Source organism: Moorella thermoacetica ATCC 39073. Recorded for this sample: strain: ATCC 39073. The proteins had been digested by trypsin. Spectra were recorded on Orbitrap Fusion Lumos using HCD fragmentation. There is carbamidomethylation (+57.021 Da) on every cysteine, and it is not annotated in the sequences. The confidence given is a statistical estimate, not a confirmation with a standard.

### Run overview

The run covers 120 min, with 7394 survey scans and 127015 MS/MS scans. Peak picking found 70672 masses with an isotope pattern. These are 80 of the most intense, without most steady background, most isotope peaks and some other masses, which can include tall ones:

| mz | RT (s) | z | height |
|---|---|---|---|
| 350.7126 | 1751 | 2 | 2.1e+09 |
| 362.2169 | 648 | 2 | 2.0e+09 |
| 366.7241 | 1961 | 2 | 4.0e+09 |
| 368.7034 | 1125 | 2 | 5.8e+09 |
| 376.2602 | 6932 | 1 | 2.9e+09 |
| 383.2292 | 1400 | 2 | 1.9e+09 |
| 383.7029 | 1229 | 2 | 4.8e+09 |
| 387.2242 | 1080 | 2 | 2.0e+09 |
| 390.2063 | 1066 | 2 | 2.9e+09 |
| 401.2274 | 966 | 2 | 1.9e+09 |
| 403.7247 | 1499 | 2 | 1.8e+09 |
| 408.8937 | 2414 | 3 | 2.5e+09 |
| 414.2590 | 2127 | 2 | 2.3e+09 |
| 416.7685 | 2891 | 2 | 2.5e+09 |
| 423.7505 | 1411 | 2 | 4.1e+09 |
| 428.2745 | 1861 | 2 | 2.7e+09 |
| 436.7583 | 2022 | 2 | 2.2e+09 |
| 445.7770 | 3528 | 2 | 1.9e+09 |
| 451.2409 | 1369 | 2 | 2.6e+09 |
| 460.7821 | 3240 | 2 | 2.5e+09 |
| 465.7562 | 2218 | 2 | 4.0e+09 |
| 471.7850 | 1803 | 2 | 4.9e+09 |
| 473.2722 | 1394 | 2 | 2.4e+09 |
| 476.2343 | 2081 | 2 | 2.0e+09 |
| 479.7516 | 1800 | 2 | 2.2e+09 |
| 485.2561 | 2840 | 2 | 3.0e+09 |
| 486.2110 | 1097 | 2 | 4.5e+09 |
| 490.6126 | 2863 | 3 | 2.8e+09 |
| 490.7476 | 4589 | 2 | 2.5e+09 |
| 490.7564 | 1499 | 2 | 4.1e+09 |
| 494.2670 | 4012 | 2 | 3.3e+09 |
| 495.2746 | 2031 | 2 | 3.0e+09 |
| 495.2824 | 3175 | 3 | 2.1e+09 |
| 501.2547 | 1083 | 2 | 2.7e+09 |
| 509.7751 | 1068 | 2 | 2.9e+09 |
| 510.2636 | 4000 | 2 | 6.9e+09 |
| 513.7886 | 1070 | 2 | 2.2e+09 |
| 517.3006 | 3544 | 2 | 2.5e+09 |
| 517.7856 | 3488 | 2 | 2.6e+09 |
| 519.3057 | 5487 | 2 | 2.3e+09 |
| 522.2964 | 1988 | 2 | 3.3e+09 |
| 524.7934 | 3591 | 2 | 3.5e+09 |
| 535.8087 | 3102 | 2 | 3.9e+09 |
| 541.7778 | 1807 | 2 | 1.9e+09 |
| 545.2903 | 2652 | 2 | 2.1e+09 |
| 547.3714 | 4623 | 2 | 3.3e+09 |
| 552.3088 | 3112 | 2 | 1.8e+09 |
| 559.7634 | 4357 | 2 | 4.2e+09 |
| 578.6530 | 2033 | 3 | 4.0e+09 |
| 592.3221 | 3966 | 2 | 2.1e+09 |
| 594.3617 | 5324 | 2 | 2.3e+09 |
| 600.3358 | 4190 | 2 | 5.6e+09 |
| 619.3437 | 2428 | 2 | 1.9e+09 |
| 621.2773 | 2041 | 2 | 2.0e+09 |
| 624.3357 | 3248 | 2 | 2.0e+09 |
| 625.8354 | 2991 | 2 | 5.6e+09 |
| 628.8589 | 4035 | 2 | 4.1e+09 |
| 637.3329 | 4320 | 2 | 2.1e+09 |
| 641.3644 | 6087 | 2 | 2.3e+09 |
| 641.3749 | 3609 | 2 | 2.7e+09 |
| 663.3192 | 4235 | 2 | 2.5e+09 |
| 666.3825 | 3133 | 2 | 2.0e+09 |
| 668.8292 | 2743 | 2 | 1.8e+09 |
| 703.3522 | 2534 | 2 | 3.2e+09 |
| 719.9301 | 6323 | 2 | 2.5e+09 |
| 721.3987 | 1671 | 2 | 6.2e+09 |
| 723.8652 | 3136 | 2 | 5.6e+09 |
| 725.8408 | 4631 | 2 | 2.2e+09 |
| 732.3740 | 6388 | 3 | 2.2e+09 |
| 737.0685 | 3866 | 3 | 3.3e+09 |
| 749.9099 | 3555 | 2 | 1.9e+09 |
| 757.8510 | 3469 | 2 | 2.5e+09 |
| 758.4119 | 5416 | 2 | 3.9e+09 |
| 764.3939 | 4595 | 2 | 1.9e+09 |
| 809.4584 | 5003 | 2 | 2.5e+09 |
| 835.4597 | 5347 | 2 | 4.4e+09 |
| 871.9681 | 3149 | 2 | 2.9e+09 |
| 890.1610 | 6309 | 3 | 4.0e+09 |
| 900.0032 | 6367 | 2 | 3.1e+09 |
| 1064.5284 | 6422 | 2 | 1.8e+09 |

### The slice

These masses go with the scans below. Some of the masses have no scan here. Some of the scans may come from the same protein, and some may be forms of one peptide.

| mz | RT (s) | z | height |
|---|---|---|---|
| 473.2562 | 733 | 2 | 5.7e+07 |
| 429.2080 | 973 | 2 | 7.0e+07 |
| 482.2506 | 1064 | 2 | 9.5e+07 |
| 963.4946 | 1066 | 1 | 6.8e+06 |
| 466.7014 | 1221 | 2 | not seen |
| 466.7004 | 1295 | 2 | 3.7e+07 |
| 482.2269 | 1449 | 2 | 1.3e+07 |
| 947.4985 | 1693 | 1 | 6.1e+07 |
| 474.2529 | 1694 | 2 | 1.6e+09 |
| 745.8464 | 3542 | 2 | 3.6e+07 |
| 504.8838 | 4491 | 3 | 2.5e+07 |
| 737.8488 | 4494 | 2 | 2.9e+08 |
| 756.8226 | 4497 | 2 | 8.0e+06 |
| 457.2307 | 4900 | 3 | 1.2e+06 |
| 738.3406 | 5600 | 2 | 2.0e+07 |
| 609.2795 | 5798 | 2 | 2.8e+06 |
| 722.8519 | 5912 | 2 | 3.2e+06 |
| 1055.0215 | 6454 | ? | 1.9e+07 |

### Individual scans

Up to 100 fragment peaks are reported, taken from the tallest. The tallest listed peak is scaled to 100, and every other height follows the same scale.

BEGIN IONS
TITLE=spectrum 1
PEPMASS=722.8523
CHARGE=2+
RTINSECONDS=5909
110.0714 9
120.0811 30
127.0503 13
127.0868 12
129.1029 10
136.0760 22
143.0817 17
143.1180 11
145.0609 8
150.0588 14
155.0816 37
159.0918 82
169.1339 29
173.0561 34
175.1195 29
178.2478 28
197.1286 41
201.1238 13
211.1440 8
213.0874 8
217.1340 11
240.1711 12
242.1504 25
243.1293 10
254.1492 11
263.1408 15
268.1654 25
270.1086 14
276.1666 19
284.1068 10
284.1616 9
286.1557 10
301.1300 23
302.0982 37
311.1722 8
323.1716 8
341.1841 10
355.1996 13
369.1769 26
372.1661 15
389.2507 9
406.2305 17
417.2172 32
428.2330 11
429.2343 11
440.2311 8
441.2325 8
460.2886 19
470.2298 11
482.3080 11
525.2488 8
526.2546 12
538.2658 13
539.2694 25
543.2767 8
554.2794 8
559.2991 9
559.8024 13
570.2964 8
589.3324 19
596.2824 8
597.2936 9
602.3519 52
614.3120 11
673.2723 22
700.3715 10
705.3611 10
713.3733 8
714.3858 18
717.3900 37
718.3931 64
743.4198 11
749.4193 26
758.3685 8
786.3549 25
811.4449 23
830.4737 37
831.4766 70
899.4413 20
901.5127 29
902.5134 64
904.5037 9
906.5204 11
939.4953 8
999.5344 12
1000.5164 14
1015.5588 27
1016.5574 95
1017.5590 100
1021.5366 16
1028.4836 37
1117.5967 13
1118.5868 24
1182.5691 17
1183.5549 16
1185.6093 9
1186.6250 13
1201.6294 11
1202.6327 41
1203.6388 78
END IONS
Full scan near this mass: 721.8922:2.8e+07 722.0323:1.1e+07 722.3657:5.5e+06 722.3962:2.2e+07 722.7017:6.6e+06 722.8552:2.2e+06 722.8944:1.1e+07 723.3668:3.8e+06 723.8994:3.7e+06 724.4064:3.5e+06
Candidate sequences:
1. WAYHDILEPGIM	0.75
Source protein: Dissimilatory sulfite reductase beta subunit (Moth_1600, Q2RI33), if the peptide is right
Annotation: 159.0918 Imm-W | 1028.4836 b8 | 417.2172 y4 | 786.3549 b6 | 673.2723 b5 | 136.0760 Imm-Y | 899.4413 b7 | 1182.5691 b10 | 263.1408 y2 | 150.0588 y1 | 110.0714 Imm-H

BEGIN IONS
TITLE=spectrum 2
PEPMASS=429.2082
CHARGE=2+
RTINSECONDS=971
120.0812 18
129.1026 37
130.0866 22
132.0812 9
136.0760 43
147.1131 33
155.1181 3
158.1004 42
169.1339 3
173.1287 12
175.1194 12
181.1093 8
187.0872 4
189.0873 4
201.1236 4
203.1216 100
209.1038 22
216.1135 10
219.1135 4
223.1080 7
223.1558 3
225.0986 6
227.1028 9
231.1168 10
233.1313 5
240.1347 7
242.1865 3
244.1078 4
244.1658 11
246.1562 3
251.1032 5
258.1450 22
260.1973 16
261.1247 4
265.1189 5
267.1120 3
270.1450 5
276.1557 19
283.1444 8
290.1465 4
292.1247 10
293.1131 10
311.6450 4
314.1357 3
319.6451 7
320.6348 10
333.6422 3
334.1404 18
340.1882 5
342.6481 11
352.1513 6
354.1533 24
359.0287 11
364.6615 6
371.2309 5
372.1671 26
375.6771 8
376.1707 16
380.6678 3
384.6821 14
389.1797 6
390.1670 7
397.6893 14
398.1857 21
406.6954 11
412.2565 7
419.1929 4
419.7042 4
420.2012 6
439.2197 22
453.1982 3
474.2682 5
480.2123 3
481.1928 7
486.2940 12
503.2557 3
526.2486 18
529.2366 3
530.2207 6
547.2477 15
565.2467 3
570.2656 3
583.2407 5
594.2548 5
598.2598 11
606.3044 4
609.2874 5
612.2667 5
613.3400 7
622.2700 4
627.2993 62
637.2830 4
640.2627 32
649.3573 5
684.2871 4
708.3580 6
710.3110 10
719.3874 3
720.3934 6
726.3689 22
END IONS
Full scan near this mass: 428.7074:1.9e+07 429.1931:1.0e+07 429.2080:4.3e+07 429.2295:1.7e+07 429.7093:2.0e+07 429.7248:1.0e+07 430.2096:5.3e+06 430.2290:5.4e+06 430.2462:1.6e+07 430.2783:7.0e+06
Candidate sequences:
1. MVTSYEK	0.99
Source protein: Dissimilatory sulfite reductase beta subunit (Moth_1600, Q2RI33)
Annotation: 203.1216 a2 | 627.2993 y5 | 136.0760 Imm-Y | 129.1026 y1-H2O | 147.1131 y1 | 130.0866 y1-NH3 | 439.2197 y3 | 258.1450 y2-H2O | 726.3689 y6 | 276.1557 y2 | 334.1404 internal-TSY-H2O | 526.2486 y4 | 231.1168 b2 | 481.1928 internal-TSYE | 420.2012 precursor-H2O++ | 708.3580 y6-H2O | 352.1513 internal-TSY | 609.2874 y5-H2O | 419.1929 b4

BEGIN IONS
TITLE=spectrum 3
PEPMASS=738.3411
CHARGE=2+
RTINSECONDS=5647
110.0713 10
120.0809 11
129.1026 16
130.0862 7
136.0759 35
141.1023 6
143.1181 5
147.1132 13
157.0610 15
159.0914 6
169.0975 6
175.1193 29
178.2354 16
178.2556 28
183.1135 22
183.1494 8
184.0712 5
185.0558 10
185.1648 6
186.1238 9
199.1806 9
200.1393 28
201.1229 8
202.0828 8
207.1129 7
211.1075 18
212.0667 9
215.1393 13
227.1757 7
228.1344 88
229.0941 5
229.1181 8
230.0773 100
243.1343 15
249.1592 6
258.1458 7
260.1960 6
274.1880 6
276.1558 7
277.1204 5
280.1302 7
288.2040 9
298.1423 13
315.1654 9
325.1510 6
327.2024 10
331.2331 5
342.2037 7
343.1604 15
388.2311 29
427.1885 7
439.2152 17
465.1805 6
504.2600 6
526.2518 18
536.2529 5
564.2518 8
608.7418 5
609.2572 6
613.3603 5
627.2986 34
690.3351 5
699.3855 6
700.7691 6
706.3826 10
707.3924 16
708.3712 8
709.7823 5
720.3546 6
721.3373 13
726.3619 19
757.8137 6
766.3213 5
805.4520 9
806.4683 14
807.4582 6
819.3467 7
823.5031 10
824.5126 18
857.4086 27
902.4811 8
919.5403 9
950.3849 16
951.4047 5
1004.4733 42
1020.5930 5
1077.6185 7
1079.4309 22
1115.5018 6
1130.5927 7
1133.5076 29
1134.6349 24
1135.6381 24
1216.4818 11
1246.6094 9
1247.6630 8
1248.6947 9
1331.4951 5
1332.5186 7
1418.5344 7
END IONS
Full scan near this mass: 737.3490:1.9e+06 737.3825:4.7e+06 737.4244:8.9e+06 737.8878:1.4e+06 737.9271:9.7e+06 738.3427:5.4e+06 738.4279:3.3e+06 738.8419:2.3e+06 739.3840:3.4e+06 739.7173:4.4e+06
Compared with scan 2, the neutral mass is about 618.27 Da heavier. The peaks in common include that scan's y1, y2, y3, y4, y5 and y6.
Candidate sequences:
1. N(deam)NIEFMVTSYEK	0.50
2. NN(deam)IEFMVTSYEK	0.50
Source protein: Dissimilatory sulfite reductase beta subunit (Moth_1600, Q2RI33)
Annotation under the best match: 230.0773 b2 | 1004.4733 y8 | 136.0759 Imm-Y | 627.2986 y5 | 1133.5076 y9 | 857.4086 y7 | 726.3619 y6 | 526.2518 y4 | 439.2152 y3 | 129.1026 y1-H2O | 343.1604 b3 | 147.1132 y1 | 120.0809 Imm-F | 1246.6094 y10 | 212.0667 b2-H2O | 315.1654 a3 | 202.0828 a2 | 258.1458 y2-H2O | 276.1558 y2 | 130.0862 y1-NH3 | 1115.5018 y9-H2O | 325.1510 b3-H2O

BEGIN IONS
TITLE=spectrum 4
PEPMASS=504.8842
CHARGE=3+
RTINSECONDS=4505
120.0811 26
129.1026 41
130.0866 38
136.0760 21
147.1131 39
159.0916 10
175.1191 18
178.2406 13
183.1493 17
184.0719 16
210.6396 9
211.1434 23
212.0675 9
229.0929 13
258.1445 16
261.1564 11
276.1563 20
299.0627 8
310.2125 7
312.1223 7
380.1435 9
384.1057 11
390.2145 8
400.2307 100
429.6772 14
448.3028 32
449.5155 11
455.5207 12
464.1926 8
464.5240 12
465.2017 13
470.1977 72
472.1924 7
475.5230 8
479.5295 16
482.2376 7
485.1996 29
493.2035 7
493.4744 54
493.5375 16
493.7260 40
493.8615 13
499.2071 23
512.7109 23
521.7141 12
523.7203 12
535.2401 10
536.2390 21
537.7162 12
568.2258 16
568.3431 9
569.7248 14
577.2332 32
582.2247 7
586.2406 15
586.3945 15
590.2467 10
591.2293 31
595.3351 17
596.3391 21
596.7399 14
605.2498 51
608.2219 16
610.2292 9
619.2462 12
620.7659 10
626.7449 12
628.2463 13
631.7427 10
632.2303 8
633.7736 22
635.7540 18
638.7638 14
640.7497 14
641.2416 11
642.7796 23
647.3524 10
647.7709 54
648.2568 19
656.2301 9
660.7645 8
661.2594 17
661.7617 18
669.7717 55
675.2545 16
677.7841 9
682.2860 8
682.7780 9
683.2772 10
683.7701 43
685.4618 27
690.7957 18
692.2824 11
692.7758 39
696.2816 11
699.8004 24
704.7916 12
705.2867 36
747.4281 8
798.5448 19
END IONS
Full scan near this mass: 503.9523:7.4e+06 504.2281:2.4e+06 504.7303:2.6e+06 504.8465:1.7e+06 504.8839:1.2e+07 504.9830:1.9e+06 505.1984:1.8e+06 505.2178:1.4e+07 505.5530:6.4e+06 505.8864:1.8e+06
Candidate sequences:
1. NNIEFMVTSYEK and a calcium ion in place of two protons (+37.947 Da), position not fixed by the fragments	0.90
Source protein: Dissimilatory sulfite reductase beta subunit (Moth_1600, Q2RI33)
Annotation: 129.1026 y1-H2O | 147.1131 y1 | 130.0866 y1-NH3 | 577.2332 y9-H2O++ | 120.0811 Imm-F | 699.8004 y11++ | 642.7796 y10++ | 499.2071 precursor-NH3+++ | 633.7736 y10-H2O++ | 136.0760 Imm-Y | 276.1563 y2 | 690.7957 y11-H2O++ | 258.1445 y2-H2O | 586.2406 y9++ | 229.0929 b2 | 212.0675 b2-NH3 | 656.2301 b5

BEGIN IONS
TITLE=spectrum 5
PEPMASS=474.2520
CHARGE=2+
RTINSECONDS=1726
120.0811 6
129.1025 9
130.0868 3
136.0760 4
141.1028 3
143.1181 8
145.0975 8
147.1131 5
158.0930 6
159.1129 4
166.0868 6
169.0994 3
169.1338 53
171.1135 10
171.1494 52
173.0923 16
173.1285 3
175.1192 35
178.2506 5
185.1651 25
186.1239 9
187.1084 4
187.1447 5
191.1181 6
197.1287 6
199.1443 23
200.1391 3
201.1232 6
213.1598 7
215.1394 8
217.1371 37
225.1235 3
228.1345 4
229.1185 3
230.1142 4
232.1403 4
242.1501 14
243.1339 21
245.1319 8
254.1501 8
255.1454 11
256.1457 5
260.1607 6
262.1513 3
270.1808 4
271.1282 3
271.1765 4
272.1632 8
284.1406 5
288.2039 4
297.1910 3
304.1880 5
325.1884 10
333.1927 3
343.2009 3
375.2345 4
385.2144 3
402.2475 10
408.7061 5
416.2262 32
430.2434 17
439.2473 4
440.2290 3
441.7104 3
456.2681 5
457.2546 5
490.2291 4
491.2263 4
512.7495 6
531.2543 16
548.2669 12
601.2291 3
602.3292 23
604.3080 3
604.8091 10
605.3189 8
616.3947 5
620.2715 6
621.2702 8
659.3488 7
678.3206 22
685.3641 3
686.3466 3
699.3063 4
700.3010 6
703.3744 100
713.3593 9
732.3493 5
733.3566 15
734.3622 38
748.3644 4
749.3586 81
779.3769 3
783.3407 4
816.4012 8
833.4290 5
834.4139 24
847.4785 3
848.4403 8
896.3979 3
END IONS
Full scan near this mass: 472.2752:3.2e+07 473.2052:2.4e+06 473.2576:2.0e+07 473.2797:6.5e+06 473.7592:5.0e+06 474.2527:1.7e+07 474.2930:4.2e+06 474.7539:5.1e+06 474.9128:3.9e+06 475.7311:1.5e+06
Candidate sequences:
1. LMTAENIR	0.99
Source protein: Dissimilatory sulfite reductase beta subunit (Moth_1600, Q2RI33)
Annotation: 703.3744 y6 | 217.1371 a2 | 175.1192 y1 | 834.4139 y7 | 602.3292 y5 | 402.2475 y3 | 816.4012 y7-H2O | 245.1319 b2 | 158.0930 y1-NH3 | 408.7061 y7-H2O++ | 271.1765 y2-NH3 | 288.2039 y2 | 685.3641 y6-H2O | 686.3466 y6-NH3

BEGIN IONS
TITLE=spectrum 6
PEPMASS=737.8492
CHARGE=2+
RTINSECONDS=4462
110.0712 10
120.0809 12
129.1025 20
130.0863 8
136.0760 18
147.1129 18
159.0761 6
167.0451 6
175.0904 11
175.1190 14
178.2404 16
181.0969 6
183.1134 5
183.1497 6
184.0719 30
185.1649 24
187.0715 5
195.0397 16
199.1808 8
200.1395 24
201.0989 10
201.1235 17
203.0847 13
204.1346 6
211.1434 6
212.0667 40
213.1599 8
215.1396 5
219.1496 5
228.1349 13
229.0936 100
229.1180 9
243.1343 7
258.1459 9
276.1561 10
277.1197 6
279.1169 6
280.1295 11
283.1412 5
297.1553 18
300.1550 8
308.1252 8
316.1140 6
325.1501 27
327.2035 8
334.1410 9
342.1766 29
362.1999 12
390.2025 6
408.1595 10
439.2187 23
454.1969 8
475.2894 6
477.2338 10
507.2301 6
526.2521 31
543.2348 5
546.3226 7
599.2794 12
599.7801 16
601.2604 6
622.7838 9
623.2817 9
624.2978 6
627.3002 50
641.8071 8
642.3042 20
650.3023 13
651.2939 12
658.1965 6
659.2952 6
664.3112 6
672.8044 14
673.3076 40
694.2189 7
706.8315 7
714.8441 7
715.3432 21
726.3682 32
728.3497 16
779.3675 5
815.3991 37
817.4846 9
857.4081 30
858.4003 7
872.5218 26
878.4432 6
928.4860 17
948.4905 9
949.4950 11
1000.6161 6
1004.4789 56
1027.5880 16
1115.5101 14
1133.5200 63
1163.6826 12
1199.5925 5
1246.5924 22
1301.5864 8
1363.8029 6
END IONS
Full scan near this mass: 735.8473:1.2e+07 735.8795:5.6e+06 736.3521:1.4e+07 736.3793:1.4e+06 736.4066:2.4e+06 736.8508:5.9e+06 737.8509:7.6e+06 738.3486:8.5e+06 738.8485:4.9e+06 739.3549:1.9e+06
Relative to scan 4, the neutral mass is about 37.95 Da lighter. Shared peaks include scan 4's b2, y1 and y2.
Candidate sequences:
1. NNIEFMVTSYEK	0.99
Source protein: Dissimilatory sulfite reductase beta subunit (Moth_1600, Q2RI33)
Annotation: 229.0936 b2 | 1133.5200 y9 | 1004.4789 y8 | 627.3002 y5 | 212.0667 b2-NH3 | 726.3682 y6 | 526.2521 y4 | 857.4081 y7 | 342.1766 b3 | 325.1501 b3-NH3 | 200.1395 internal-NI-CO | 439.2187 y3 | 129.1025 y1-H2O | 147.1129 y1 | 136.0760 Imm-Y | 201.1235 internal-VT | 1115.5101 y9-H2O | 228.1349 internal-NI | 120.0809 Imm-F | 408.1595 internal-EFM | 276.1561 y2 | 201.0989 a2 | 258.1459 y2-H2O | 454.1969 b4-NH3 | 130.0863 y1-NH3 | 243.1343 internal-IE | 390.2025 internal-IEF | 601.2604 b5-NH3 | 507.2301 internal-EFMV | 277.1197 internal-EF | 279.1169 internal-FM | 183.1134 internal-VT-H2O | 215.1396 internal-IE-CO

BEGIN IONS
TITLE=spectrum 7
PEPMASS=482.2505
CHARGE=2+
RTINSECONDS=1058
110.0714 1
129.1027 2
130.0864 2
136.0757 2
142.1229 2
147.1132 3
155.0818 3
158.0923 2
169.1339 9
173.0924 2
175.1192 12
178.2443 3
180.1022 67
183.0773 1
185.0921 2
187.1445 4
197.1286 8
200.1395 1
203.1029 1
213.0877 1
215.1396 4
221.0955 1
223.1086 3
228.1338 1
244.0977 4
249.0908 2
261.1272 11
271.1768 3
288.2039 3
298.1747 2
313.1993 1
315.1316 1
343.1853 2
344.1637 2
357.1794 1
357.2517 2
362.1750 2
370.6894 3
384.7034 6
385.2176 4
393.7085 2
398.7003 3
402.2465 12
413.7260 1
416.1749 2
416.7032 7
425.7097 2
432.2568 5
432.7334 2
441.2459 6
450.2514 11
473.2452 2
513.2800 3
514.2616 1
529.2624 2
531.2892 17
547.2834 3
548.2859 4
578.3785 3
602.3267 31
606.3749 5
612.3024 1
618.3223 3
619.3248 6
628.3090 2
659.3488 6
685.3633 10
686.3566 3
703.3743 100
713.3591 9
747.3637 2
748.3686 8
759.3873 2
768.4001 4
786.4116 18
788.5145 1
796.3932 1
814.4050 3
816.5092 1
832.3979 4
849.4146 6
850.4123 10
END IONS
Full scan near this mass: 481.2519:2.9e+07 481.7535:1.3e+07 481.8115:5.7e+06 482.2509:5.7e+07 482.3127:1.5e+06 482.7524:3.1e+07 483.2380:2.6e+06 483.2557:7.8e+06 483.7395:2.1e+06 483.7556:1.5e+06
Against scan 5, this peptide measures about 16.00 Da heavier. The peaks in common include that scan's y1, y2, y3, y5 and y6. Moved by the same mass: that scan's b2 to 261.1272, y7 to 850.4123.
Candidate sequences:
1. LM(ox)TAENIR	0.99
Source protein: Dissimilatory sulfite reductase beta subunit (Moth_1600, Q2RI33)
Annotation: 703.3743 y6 | 602.3267 y5 | 786.4116 y7-CH4SO | 531.2892 y4 | 175.1192 y1 | 402.2465 y3 | 261.1272 b2 | 450.2514 precursor-CH4SO++ | 850.4123 y7 | 685.3633 y6-H2O | 197.1286 b2-CH4SO | 416.7032 y7-H2O++ | 385.2176 y3-NH3 | 832.3979 y7-H2O | 155.0818 internal-TA-H2O | 288.2039 y2 | 271.1768 y2-NH3 | 513.2800 y4-H2O | 416.1749 internal-TAEN | 362.1750 b3 | 249.0908 internal-M(ox)T | 343.1853 y6-H2O++ | 393.7085 y7-CH4SO++ | 298.1747 b3-CH4SO | 473.2452 precursor-H2O++ | 425.7097 y7++ | 173.0924 internal-TA | 158.0923 y1-NH3 | 344.1637 b3-H2O | 612.3024 b6-CH4SO | 514.2616 y4-NH3 | 200.1395 internal-NI-CO | 315.1316 internal-AEN | 357.1794 internal-ENI | 221.0955 internal-M(ox)T-CO | 228.1338 internal-NI
Probably mixed in: VGRPPVPLK (2+, m/z 481.81): 147.1132 y1 | 313.1993 b3 | 357.2517 y3 | 606.3749 b6 | 816.5092 b8

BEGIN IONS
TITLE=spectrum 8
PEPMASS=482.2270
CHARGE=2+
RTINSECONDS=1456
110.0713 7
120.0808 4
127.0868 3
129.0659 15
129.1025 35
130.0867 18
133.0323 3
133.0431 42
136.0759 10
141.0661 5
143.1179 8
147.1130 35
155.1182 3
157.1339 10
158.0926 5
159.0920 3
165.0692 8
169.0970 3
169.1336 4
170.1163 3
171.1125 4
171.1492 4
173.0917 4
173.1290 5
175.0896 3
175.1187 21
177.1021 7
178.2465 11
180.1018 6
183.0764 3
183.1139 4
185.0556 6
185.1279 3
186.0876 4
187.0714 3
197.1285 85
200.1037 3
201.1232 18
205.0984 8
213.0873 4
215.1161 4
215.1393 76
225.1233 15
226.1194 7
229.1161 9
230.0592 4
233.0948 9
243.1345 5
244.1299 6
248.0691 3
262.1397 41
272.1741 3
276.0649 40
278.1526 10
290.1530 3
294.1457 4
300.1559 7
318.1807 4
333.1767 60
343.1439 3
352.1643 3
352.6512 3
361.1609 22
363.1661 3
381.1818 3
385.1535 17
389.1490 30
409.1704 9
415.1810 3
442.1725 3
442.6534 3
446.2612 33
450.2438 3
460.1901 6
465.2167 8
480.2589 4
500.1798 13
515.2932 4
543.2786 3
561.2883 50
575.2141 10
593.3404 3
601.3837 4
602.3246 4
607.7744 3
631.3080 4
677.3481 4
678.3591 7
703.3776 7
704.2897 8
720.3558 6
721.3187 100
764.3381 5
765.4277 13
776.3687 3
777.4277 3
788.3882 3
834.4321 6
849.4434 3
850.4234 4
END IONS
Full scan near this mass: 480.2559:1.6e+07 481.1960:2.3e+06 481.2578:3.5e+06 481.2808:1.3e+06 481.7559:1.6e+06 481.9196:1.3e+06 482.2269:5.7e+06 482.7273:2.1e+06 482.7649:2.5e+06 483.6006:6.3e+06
Candidate sequences:
1. EICDIADK	0.99
Source protein: Dissimilatory sulfite reductase beta subunit (Moth_1600, Q2RI33)
Annotation: 721.3187 y6 | 215.1393 a2 | 333.1767 y3 | 561.2883 y5 | 133.0431 Imm-C(cam) | 262.1397 y2 | 276.0649 internal-CD | 147.1130 y1 | 129.1025 y1-H2O | 446.2612 y4 | 389.1490 internal-ICD | 361.1609 y6++ | 130.0867 y1-NH3 | 201.1232 internal-DI-CO | 385.1535 b3-H2O | 225.1233 b2-H2O | 500.1798 b4-H2O | 157.1339 internal-IA-CO | 229.1161 internal-DI | 704.2897 y6-NH3 | 300.1559 internal-DIA | 244.1299 y2-H2O | 243.1345 b2 | 185.1279 internal-IA | 187.0714 internal-AD | 543.2786 y5-H2O | 248.0691 internal-CD-CO | 415.1810 internal-DIAD | 352.6512 y6-NH3++

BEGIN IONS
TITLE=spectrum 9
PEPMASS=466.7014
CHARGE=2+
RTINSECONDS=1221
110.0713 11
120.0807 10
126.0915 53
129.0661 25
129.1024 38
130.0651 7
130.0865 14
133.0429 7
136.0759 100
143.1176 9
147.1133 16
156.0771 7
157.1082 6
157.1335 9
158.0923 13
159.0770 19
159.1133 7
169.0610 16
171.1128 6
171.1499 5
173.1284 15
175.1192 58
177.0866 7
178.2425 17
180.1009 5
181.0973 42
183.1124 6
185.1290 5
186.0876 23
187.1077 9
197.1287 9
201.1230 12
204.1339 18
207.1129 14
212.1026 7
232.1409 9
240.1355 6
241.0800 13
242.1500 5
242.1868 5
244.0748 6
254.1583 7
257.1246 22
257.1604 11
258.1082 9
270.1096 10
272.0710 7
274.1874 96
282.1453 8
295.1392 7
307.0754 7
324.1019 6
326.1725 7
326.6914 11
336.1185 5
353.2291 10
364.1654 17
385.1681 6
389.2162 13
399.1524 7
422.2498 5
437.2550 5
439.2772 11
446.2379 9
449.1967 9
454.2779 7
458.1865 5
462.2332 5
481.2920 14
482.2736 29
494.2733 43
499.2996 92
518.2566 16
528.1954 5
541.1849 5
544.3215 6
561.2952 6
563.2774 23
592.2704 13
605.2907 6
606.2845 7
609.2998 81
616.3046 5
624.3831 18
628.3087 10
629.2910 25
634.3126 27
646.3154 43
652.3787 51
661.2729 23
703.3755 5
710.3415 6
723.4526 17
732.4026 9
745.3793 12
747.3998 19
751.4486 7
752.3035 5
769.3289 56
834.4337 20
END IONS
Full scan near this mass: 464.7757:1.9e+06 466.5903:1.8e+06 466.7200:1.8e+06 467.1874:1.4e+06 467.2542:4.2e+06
Candidate sequences:
1. YCDGYVR	0.99
Source protein: Dissimilatory sulfite reductase beta subunit (Moth_1600, Q2RI33)
Annotation: 136.0759 Imm-Y | 274.1874 y2 | 609.2998 y5 | 175.1192 y1 | 769.3289 y6 | 494.2733 y4 | 158.0923 y1-NH3 | 592.2704 y5-NH3 | 257.1604 y2-NH3 | 133.0429 Imm-C(cam) | 157.1082 y1-H2O | 385.1681 y6++ | 324.1019 b2 | 752.3035 y6-NH3 | 458.1865 precursor-NH3++ | 336.1185 internal-DGY | 437.2550 y3
Probably mixed in: VSLATEASR (2+, m/z 467.26): 187.1077 b2 | 462.2332 y4 | 563.2774 y5 | 634.3126 y6 | 747.3998 y7 | 834.4337 y8

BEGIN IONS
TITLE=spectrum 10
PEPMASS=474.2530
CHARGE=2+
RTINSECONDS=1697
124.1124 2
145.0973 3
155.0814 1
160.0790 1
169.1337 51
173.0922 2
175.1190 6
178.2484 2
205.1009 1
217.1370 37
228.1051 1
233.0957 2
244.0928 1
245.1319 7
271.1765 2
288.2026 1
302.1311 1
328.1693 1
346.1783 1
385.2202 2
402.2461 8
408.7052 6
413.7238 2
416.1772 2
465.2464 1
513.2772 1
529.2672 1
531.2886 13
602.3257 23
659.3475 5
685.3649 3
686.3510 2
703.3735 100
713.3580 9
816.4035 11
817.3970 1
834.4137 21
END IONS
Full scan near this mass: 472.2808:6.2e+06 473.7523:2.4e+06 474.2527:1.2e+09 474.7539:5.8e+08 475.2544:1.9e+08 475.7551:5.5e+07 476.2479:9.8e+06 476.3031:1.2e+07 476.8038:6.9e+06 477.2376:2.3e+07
Same precursor as scan 5 and at about the same time. Shared peaks include scan 5's b2, y1, y2, y3, y5, y6 and y7.
Candidate sequences:
1. LMTAENIR	0.99
Source protein: Dissimilatory sulfite reductase beta subunit (Moth_1600, Q2RI33)
Annotation: 703.3735 y6 | 217.1370 a2 | 602.3257 y5 | 834.4137 y7 | 531.2886 y4 | 816.4035 y7-H2O | 402.2461 y3 | 245.1319 b2 | 175.1190 y1 | 408.7052 y7-H2O++ | 685.3649 y6-H2O | 145.0973 internal-TA-CO | 385.2202 y3-NH3 | 173.0922 internal-TA | 416.1772 internal-TAEN | 686.3510 y6-NH3 | 233.0957 internal-MT | 271.1765 y2-NH3 | 288.2026 y2 | 346.1783 b3 | 328.1693 b3-H2O | 205.1009 internal-MT-CO | 155.0814 internal-TA-H2O | 465.2464 precursor-H2O++ | 513.2772 y4-H2O | 244.0928 internal-EN

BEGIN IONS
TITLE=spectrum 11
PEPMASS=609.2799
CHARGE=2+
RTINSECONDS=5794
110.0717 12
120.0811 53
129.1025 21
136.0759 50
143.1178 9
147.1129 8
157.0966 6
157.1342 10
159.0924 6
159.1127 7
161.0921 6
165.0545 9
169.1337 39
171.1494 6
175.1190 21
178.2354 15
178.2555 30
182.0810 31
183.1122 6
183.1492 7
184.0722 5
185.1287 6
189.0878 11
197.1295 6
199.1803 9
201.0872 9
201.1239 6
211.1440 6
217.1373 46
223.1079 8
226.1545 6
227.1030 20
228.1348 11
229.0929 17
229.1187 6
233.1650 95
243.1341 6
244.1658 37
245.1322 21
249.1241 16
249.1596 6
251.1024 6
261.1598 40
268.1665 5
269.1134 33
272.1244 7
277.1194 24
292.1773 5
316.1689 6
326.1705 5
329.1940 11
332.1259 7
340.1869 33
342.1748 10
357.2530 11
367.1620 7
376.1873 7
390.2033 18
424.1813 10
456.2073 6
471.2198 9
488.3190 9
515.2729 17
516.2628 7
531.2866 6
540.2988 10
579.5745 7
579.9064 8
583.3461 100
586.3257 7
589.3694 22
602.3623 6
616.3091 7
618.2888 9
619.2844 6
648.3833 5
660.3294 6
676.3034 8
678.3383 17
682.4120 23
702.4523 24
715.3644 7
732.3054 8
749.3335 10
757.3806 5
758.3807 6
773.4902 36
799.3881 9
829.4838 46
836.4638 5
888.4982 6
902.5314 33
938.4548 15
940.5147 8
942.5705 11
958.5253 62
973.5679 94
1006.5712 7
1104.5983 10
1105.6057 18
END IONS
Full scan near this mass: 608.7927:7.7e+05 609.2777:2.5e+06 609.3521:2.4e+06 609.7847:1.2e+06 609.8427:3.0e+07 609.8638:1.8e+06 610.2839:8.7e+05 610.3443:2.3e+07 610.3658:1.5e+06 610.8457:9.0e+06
Relative to scan 6, the neutral mass is about 257.14 Da lighter. Shared peaks include that scan's b2 and b3. Shifted by that mass: scan 6's y3 to 182.0810 (y1 here), y4 to 269.1134 (y2 here).
Candidate sequences:
1. NNIEFMVTSY	0.90
Source protein: Dissimilatory sulfite reductase beta subunit (Moth_1600, Q2RI33)
Annotation: 120.0811 Imm-F | 136.0759 Imm-Y | 269.1134 y2 | 182.0810 y1 | 229.0929 b2 | 342.1748 b3 | 749.3335 b6 | 618.2888 b5 | 471.2198 b4 | 732.3054 b6-NH3 | 251.1024 y2-H2O

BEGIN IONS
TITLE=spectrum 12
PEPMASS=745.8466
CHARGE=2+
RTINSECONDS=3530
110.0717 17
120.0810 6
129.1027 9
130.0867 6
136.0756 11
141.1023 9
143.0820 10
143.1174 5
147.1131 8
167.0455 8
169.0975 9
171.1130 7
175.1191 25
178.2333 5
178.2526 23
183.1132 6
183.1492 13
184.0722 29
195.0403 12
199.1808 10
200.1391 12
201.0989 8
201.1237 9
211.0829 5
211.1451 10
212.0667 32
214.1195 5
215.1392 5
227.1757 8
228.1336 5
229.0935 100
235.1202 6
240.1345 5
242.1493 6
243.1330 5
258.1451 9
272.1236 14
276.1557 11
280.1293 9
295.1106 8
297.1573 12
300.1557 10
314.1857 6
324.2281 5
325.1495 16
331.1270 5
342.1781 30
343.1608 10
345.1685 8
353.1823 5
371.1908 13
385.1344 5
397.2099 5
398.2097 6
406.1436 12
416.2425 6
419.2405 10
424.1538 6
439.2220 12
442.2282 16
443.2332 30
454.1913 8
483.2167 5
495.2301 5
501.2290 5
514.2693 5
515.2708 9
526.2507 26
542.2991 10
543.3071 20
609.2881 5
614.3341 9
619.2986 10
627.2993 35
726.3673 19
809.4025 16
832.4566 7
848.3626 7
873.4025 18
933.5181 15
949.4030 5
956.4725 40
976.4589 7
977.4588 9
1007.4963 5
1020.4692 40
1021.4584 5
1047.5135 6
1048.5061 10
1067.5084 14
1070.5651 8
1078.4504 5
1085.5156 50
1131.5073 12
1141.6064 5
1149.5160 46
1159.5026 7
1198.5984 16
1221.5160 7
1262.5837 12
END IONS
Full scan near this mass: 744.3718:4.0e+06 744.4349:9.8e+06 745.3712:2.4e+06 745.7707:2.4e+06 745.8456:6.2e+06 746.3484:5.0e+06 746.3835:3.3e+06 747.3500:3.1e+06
Relative to scan 6, the neutral mass is about 15.99 Da heavier. Recurring here: that scan's b2, b3, y1, y2, y3, y4, y5 and y6. Moved by the same mass: scan 6's y7 to 873.4025, y8 to 1020.4692, y9 to 1149.5160.
Candidate sequences:
1. NNIEFM(ox)VTSYEK	0.99
Source protein: Dissimilatory sulfite reductase beta subunit (Moth_1600, Q2RI33)
Annotation: 229.0935 b2 | 1085.5156 y9-CH4SO | 1149.5160 y9 | 1020.4692 y8 | 956.4725 y8-CH4SO | 627.2993 y5 | 212.0667 b2-NH3 | 342.1781 b3 | 526.2507 y4 | 726.3673 y6 | 873.4025 y7 | 1198.5984 y10-CH4SO | 809.4025 y7-CH4SO | 325.1495 b3-NH3 | 439.2220 y3 | 406.1436 internal-EFM(ox)-H2O | 1131.5073 y9-H2O | 136.0756 Imm-Y | 276.1557 y2 | 129.1027 y1-H2O | 258.1451 y2-H2O | 147.1131 y1 | 454.1913 b4-NH3 | 201.0989 a2 | 314.1857 a3 | 120.0810 Imm-F | 130.0867 y1-NH3 | 424.1538 internal-EFM(ox) | 609.2881 y5-H2O | 495.2301 internal-FM(ox)VT | 211.0829 b2-H2O

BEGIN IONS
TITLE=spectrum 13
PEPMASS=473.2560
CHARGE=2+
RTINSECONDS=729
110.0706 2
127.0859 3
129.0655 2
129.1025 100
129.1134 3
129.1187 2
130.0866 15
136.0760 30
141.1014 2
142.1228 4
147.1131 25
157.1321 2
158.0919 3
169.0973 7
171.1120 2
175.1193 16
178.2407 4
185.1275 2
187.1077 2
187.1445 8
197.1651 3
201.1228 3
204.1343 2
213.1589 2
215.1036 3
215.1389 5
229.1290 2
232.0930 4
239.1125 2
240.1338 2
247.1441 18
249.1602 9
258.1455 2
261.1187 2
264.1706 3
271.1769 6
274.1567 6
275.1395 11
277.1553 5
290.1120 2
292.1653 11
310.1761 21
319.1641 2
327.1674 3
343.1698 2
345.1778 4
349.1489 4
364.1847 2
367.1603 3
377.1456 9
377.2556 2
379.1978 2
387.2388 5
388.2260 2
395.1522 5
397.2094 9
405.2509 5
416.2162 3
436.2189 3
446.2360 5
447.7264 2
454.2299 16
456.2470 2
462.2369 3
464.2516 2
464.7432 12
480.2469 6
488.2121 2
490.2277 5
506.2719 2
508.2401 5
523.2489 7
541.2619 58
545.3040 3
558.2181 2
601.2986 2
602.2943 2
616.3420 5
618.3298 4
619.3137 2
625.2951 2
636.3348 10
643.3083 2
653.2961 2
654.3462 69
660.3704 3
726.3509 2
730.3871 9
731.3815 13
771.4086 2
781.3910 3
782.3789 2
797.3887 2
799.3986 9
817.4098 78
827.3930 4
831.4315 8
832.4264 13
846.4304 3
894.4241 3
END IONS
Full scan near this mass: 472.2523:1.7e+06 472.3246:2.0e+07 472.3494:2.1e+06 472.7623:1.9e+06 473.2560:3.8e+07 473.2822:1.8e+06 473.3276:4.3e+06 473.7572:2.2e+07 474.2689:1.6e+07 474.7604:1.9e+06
Candidate sequences:
1. KYISGSYK	0.99
Source protein: Dissimilatory sulfite reductase beta subunit (Moth_1600, Q2RI33)
Annotation: 129.1025 y1-H2O | 817.4098 y7 | 654.3462 y6 | 541.2619 y5 | 136.0760 Imm-Y | 147.1131 y1 | 310.1761 y2 | 454.2299 y4 | 130.0866 y1-NH3 | 464.7432 precursor-NH3++ | 292.1653 b2 | 275.1395 b2-NH3 | 636.3348 b6 | 397.2094 y3 | 249.1602 internal-YI-CO | 799.3986 b7 | 523.2489 y5-H2O | 274.1567 b2-H2O | 277.1553 internal-YI | 387.2388 b3-H2O | 405.2509 b3 | 232.0930 internal-SGS | 618.3298 b6-H2O | 345.1778 internal-ISGS | 201.1228 internal-IS | 264.1706 a2 | 781.3910 b7-H2O | 436.2189 y4-H2O | 619.3137 b6-NH3 | 258.1455 internal-ISG | 464.2516 precursor-H2O++ | 240.1338 internal-ISG-H2O | 771.4086 a7 | 319.1641 y6-NH3++ | 377.2556 a3 | 379.1978 y3-H2O | 388.2260 b3-NH3 | 364.1847 internal-YIS | 782.3789 b7-NH3

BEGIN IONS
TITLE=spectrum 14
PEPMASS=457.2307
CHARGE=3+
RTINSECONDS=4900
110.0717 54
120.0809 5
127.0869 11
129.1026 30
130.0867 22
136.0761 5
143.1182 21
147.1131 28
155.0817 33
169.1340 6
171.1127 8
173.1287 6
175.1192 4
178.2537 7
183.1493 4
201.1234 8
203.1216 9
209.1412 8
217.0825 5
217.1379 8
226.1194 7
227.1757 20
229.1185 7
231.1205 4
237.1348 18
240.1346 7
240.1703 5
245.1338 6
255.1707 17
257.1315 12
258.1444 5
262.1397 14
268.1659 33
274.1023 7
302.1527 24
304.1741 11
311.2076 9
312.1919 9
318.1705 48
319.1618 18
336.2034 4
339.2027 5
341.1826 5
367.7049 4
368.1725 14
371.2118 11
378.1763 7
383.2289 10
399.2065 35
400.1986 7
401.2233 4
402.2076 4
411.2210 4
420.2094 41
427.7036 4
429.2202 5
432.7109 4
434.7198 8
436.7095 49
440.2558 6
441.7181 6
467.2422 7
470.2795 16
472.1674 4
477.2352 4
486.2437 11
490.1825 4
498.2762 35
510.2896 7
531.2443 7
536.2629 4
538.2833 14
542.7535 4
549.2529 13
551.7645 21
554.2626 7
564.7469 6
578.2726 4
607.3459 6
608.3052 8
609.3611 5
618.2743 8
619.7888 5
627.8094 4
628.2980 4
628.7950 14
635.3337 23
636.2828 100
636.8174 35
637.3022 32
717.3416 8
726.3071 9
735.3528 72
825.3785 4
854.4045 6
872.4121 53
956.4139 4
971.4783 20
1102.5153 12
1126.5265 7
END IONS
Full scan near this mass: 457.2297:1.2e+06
Candidate sequences:
1. PGIMVHVSETGDK	0.99
Source protein: Dissimilatory sulfite reductase beta subunit (Moth_1600, Q2RI33)
Annotation: 636.2828 y6 | 735.3528 y7 | 110.0717 Imm-H | 872.4121 y8 | 436.7095 y8++ | 318.1705 b6++ | 420.2094 y4 | 636.8174 y12++ | 399.2065 b4 | 498.2762 b5 | 155.0817 b2 | 268.1659 b3 | 129.1026 y1-H2O | 147.1131 y1 | 302.1527 internal-GIM | 635.3337 b6 | 130.0867 y1-NH3 | 551.7645 y10++ | 143.1182 internal-GI-CO | 971.4783 y9 | 237.1348 internal-VH | 319.1618 y3 | 470.2795 a5 | 262.1397 y2 | 368.1725 internal-MVH | 549.2529 y5 | 1102.5153 y10 | 371.2118 a4 | 486.2437 y9++ | 127.0869 a2 | 217.1379 internal-IM-CO | 171.1127 internal-GI | 618.2743 y6-H2O | 209.1412 internal-VH-CO | 608.3052 y11++ | 717.3416 y7-H2O | 274.1023 internal-TGD | 531.2443 y5-H2O | 467.2422 internal-MVHV | 854.4045 y8-H2O | 245.1338 internal-IM | 240.1703 a3 | 217.0825 internal-SE | 411.2210 b8++ | 542.7535 y10-H2O++ | 477.2352 y9-H2O++ | 336.2034 internal-VHV | 367.7049 b7++ | 628.2980 y12-NH3++ | 401.2233 internal-GIMV | 427.7036 y8-H2O++ | 627.8094 y12-H2O++

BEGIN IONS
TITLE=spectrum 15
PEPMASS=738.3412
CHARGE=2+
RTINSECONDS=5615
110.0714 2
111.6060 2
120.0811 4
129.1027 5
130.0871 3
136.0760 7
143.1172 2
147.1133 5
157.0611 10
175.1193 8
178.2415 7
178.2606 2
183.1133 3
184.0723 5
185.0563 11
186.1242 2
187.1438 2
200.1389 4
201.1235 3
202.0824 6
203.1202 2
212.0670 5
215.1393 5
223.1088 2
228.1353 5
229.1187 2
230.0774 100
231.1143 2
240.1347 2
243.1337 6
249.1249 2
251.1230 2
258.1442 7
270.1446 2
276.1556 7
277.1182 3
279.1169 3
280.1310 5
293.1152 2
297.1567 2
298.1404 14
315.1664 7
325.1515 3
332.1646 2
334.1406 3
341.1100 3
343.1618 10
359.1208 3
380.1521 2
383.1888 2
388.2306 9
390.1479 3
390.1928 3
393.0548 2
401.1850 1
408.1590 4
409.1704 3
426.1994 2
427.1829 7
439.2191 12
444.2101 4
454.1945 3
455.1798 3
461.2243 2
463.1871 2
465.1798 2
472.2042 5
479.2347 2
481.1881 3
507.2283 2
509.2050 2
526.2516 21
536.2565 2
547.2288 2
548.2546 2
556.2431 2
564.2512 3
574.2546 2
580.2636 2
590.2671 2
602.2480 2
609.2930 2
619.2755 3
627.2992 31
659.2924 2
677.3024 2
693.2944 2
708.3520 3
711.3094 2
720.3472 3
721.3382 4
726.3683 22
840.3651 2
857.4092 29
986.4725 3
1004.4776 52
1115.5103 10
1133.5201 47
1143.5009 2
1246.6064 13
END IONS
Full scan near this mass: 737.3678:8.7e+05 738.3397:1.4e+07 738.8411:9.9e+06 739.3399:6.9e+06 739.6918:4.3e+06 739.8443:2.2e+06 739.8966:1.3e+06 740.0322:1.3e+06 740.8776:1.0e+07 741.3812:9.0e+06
Against scan 6, this peptide measures about 0.98 Da heavier. Shared peaks include scan 6's y2, y3, y4, y5, y6, y7, y8 and y9. Moved by the same mass: scan 6's b2 to 230.0774, b3 to 343.1618.
Candidate sequences:
1. NN(deam)IEFMVTSYEK	0.65
2. N(deam)NIEFMVTSYEK	0.35
Source protein: Dissimilatory sulfite reductase beta subunit (Moth_1600, Q2RI33)
Annotation under the best match: 230.0774 b2 | 1004.4776 y8 | 1133.5201 y9 | 627.2992 y5 | 857.4092 y7 | 726.3683 y6 | 526.2516 y4 | 1246.6064 y10 | 439.2191 y3 | 343.1618 b3 | 1115.5103 y9-H2O | 315.1664 a3 | 258.1442 y2-H2O | 276.1556 y2 | 136.0760 Imm-Y | 243.1337 internal-IE | 202.0824 a2 | 472.2042 b4 | 147.1133 y1 | 212.0670 b2-H2O | 129.1027 y1-H2O | 215.1393 internal-IE-CO | 408.1590 internal-EFM | 444.2101 a4 | 120.0811 Imm-F | 277.1182 internal-EF | 183.1133 internal-VT-H2O | 279.1169 internal-FM | 130.0871 y1-NH3 | 201.1235 internal-VT | 390.1479 internal-EFM-H2O | 325.1515 b3-H2O | 454.1945 b4-H2O | 708.3520 y6-H2O | 986.4725 y8-H2O | 455.1798 b4-NH3 | 619.2755 b5 | 507.2283 internal-EFMV | 602.2480 b5-NH3 | 231.1143 internal-MV | 251.1230 internal-FM-CO | 609.2930 y5-H2O | 203.1202 internal-MV-CO | 479.2347 internal-FMVT | 229.1187 internal-N(deam)I | 293.1152 internal-YE | 249.1249 internal-EF-CO | 332.1646 internal-MVT

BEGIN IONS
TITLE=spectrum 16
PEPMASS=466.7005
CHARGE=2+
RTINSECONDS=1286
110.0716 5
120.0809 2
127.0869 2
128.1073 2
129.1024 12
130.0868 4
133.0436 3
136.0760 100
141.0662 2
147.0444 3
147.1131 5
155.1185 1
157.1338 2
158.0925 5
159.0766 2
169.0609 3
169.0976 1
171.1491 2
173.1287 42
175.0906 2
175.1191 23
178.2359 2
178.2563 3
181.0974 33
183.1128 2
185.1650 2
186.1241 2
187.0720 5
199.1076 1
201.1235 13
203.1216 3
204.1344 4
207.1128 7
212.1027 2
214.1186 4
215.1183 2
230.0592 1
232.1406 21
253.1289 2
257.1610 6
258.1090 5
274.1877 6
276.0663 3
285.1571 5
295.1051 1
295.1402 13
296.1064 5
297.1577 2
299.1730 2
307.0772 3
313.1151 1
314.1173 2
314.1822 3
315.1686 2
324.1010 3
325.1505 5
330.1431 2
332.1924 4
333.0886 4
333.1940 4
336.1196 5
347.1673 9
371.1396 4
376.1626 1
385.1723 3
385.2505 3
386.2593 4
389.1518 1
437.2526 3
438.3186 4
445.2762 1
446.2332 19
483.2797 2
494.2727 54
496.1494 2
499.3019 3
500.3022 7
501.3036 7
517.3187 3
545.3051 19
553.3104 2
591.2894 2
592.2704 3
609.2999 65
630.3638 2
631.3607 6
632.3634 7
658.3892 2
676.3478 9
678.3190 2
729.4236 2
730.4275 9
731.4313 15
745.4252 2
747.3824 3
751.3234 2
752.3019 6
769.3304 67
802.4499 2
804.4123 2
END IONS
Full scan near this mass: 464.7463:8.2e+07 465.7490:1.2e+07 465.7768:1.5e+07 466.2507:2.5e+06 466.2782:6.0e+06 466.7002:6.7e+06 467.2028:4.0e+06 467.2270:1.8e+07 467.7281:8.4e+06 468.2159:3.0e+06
The same precursor as scan 9. Shared peaks include scan 9's b2, y1, y2, y3, y4, y5, y6 and y6++.
Candidate sequences:
1. YCDGYVR	0.99
Source protein: Dissimilatory sulfite reductase beta subunit (Moth_1600, Q2RI33)
Annotation: 136.0760 Imm-Y | 769.3304 y6 | 609.2999 y5 | 494.2727 y4 | 175.1191 y1 | 274.1877 y2 | 257.1610 y2-NH3 | 752.3019 y6-NH3 | 336.1196 internal-DGY | 296.1064 a2 | 158.0925 y1-NH3 | 333.0886 internal-CDG | 324.1010 b2 | 437.2526 y3 | 276.0663 internal-CD | 133.0436 Imm-C(cam) | 592.2704 y5-NH3 | 385.1723 y6++ | 496.1494 b4 | 751.3234 y6-H2O | 591.2894 y5-H2O | 376.1626 y6-H2O++

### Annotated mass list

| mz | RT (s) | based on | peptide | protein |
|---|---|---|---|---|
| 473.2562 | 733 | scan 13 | KYISGSYK | Dissimilatory sulfite reductase beta subunit (Q2RI33) |
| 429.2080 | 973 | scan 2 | MVTSYEK | Dissimilatory sulfite reductase beta subunit (Q2RI33) |
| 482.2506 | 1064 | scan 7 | LM(ox)TAENIR | Dissimilatory sulfite reductase beta subunit (Q2RI33) |
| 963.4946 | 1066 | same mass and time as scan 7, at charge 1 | LM(ox)TAENIR | Dissimilatory sulfite reductase beta subunit (Q2RI33) |
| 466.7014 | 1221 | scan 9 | YCDGYVR | Dissimilatory sulfite reductase beta subunit (Q2RI33) |
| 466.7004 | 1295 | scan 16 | YCDGYVR | Dissimilatory sulfite reductase beta subunit (Q2RI33) |
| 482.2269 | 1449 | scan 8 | EICDIADK | Dissimilatory sulfite reductase beta subunit (Q2RI33) |
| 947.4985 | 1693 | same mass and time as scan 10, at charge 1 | LMTAENIR | Dissimilatory sulfite reductase beta subunit (Q2RI33) |
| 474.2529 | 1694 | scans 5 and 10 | LMTAENIR | Dissimilatory sulfite reductase beta subunit (Q2RI33) |
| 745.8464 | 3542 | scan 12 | NNIEFM(ox)VTSYEK | Dissimilatory sulfite reductase beta subunit (Q2RI33) |
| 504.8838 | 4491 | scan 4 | NNIEFMVTSYEK + a calcium ion in place of two protons (+37.947 Da) (site open) | Dissimilatory sulfite reductase beta subunit (Q2RI33) |
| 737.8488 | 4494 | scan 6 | NNIEFMVTSYEK | Dissimilatory sulfite reductase beta subunit (Q2RI33) |
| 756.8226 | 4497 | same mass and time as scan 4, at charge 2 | NNIEFMVTSYEK + a calcium ion in place of two protons (+37.947 Da) (site open) | Dissimilatory sulfite reductase beta subunit (Q2RI33) |
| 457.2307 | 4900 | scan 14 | PGIMVHVSETGDK | Dissimilatory sulfite reductase beta subunit (Q2RI33) |
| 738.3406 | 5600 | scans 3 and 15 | NN(deam)IEFMVTSYEK (site uncertain) | Dissimilatory sulfite reductase beta subunit (Q2RI33) |
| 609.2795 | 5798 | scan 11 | NNIEFMVTSY | Dissimilatory sulfite reductase beta subunit (Q2RI33) |
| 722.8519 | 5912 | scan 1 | WAYHDILEPGIM (uncertain) | Dissimilatory sulfite reductase beta subunit (Q2RI33), if the peptide is right |
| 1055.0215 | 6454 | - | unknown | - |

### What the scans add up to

- Scans 2, 3, 4, 5, 6, 7, 8, 9, 10, 11, 12, 13, 14, 15 and 16: 8 peptides of Dissimilatory sulfite reductase beta subunit (Moth_1600, Q2RI33). These scans cover residues 52-64, 75-97, 102-113 and 125-132 of its 395 residues. Scan 1 may belong here too.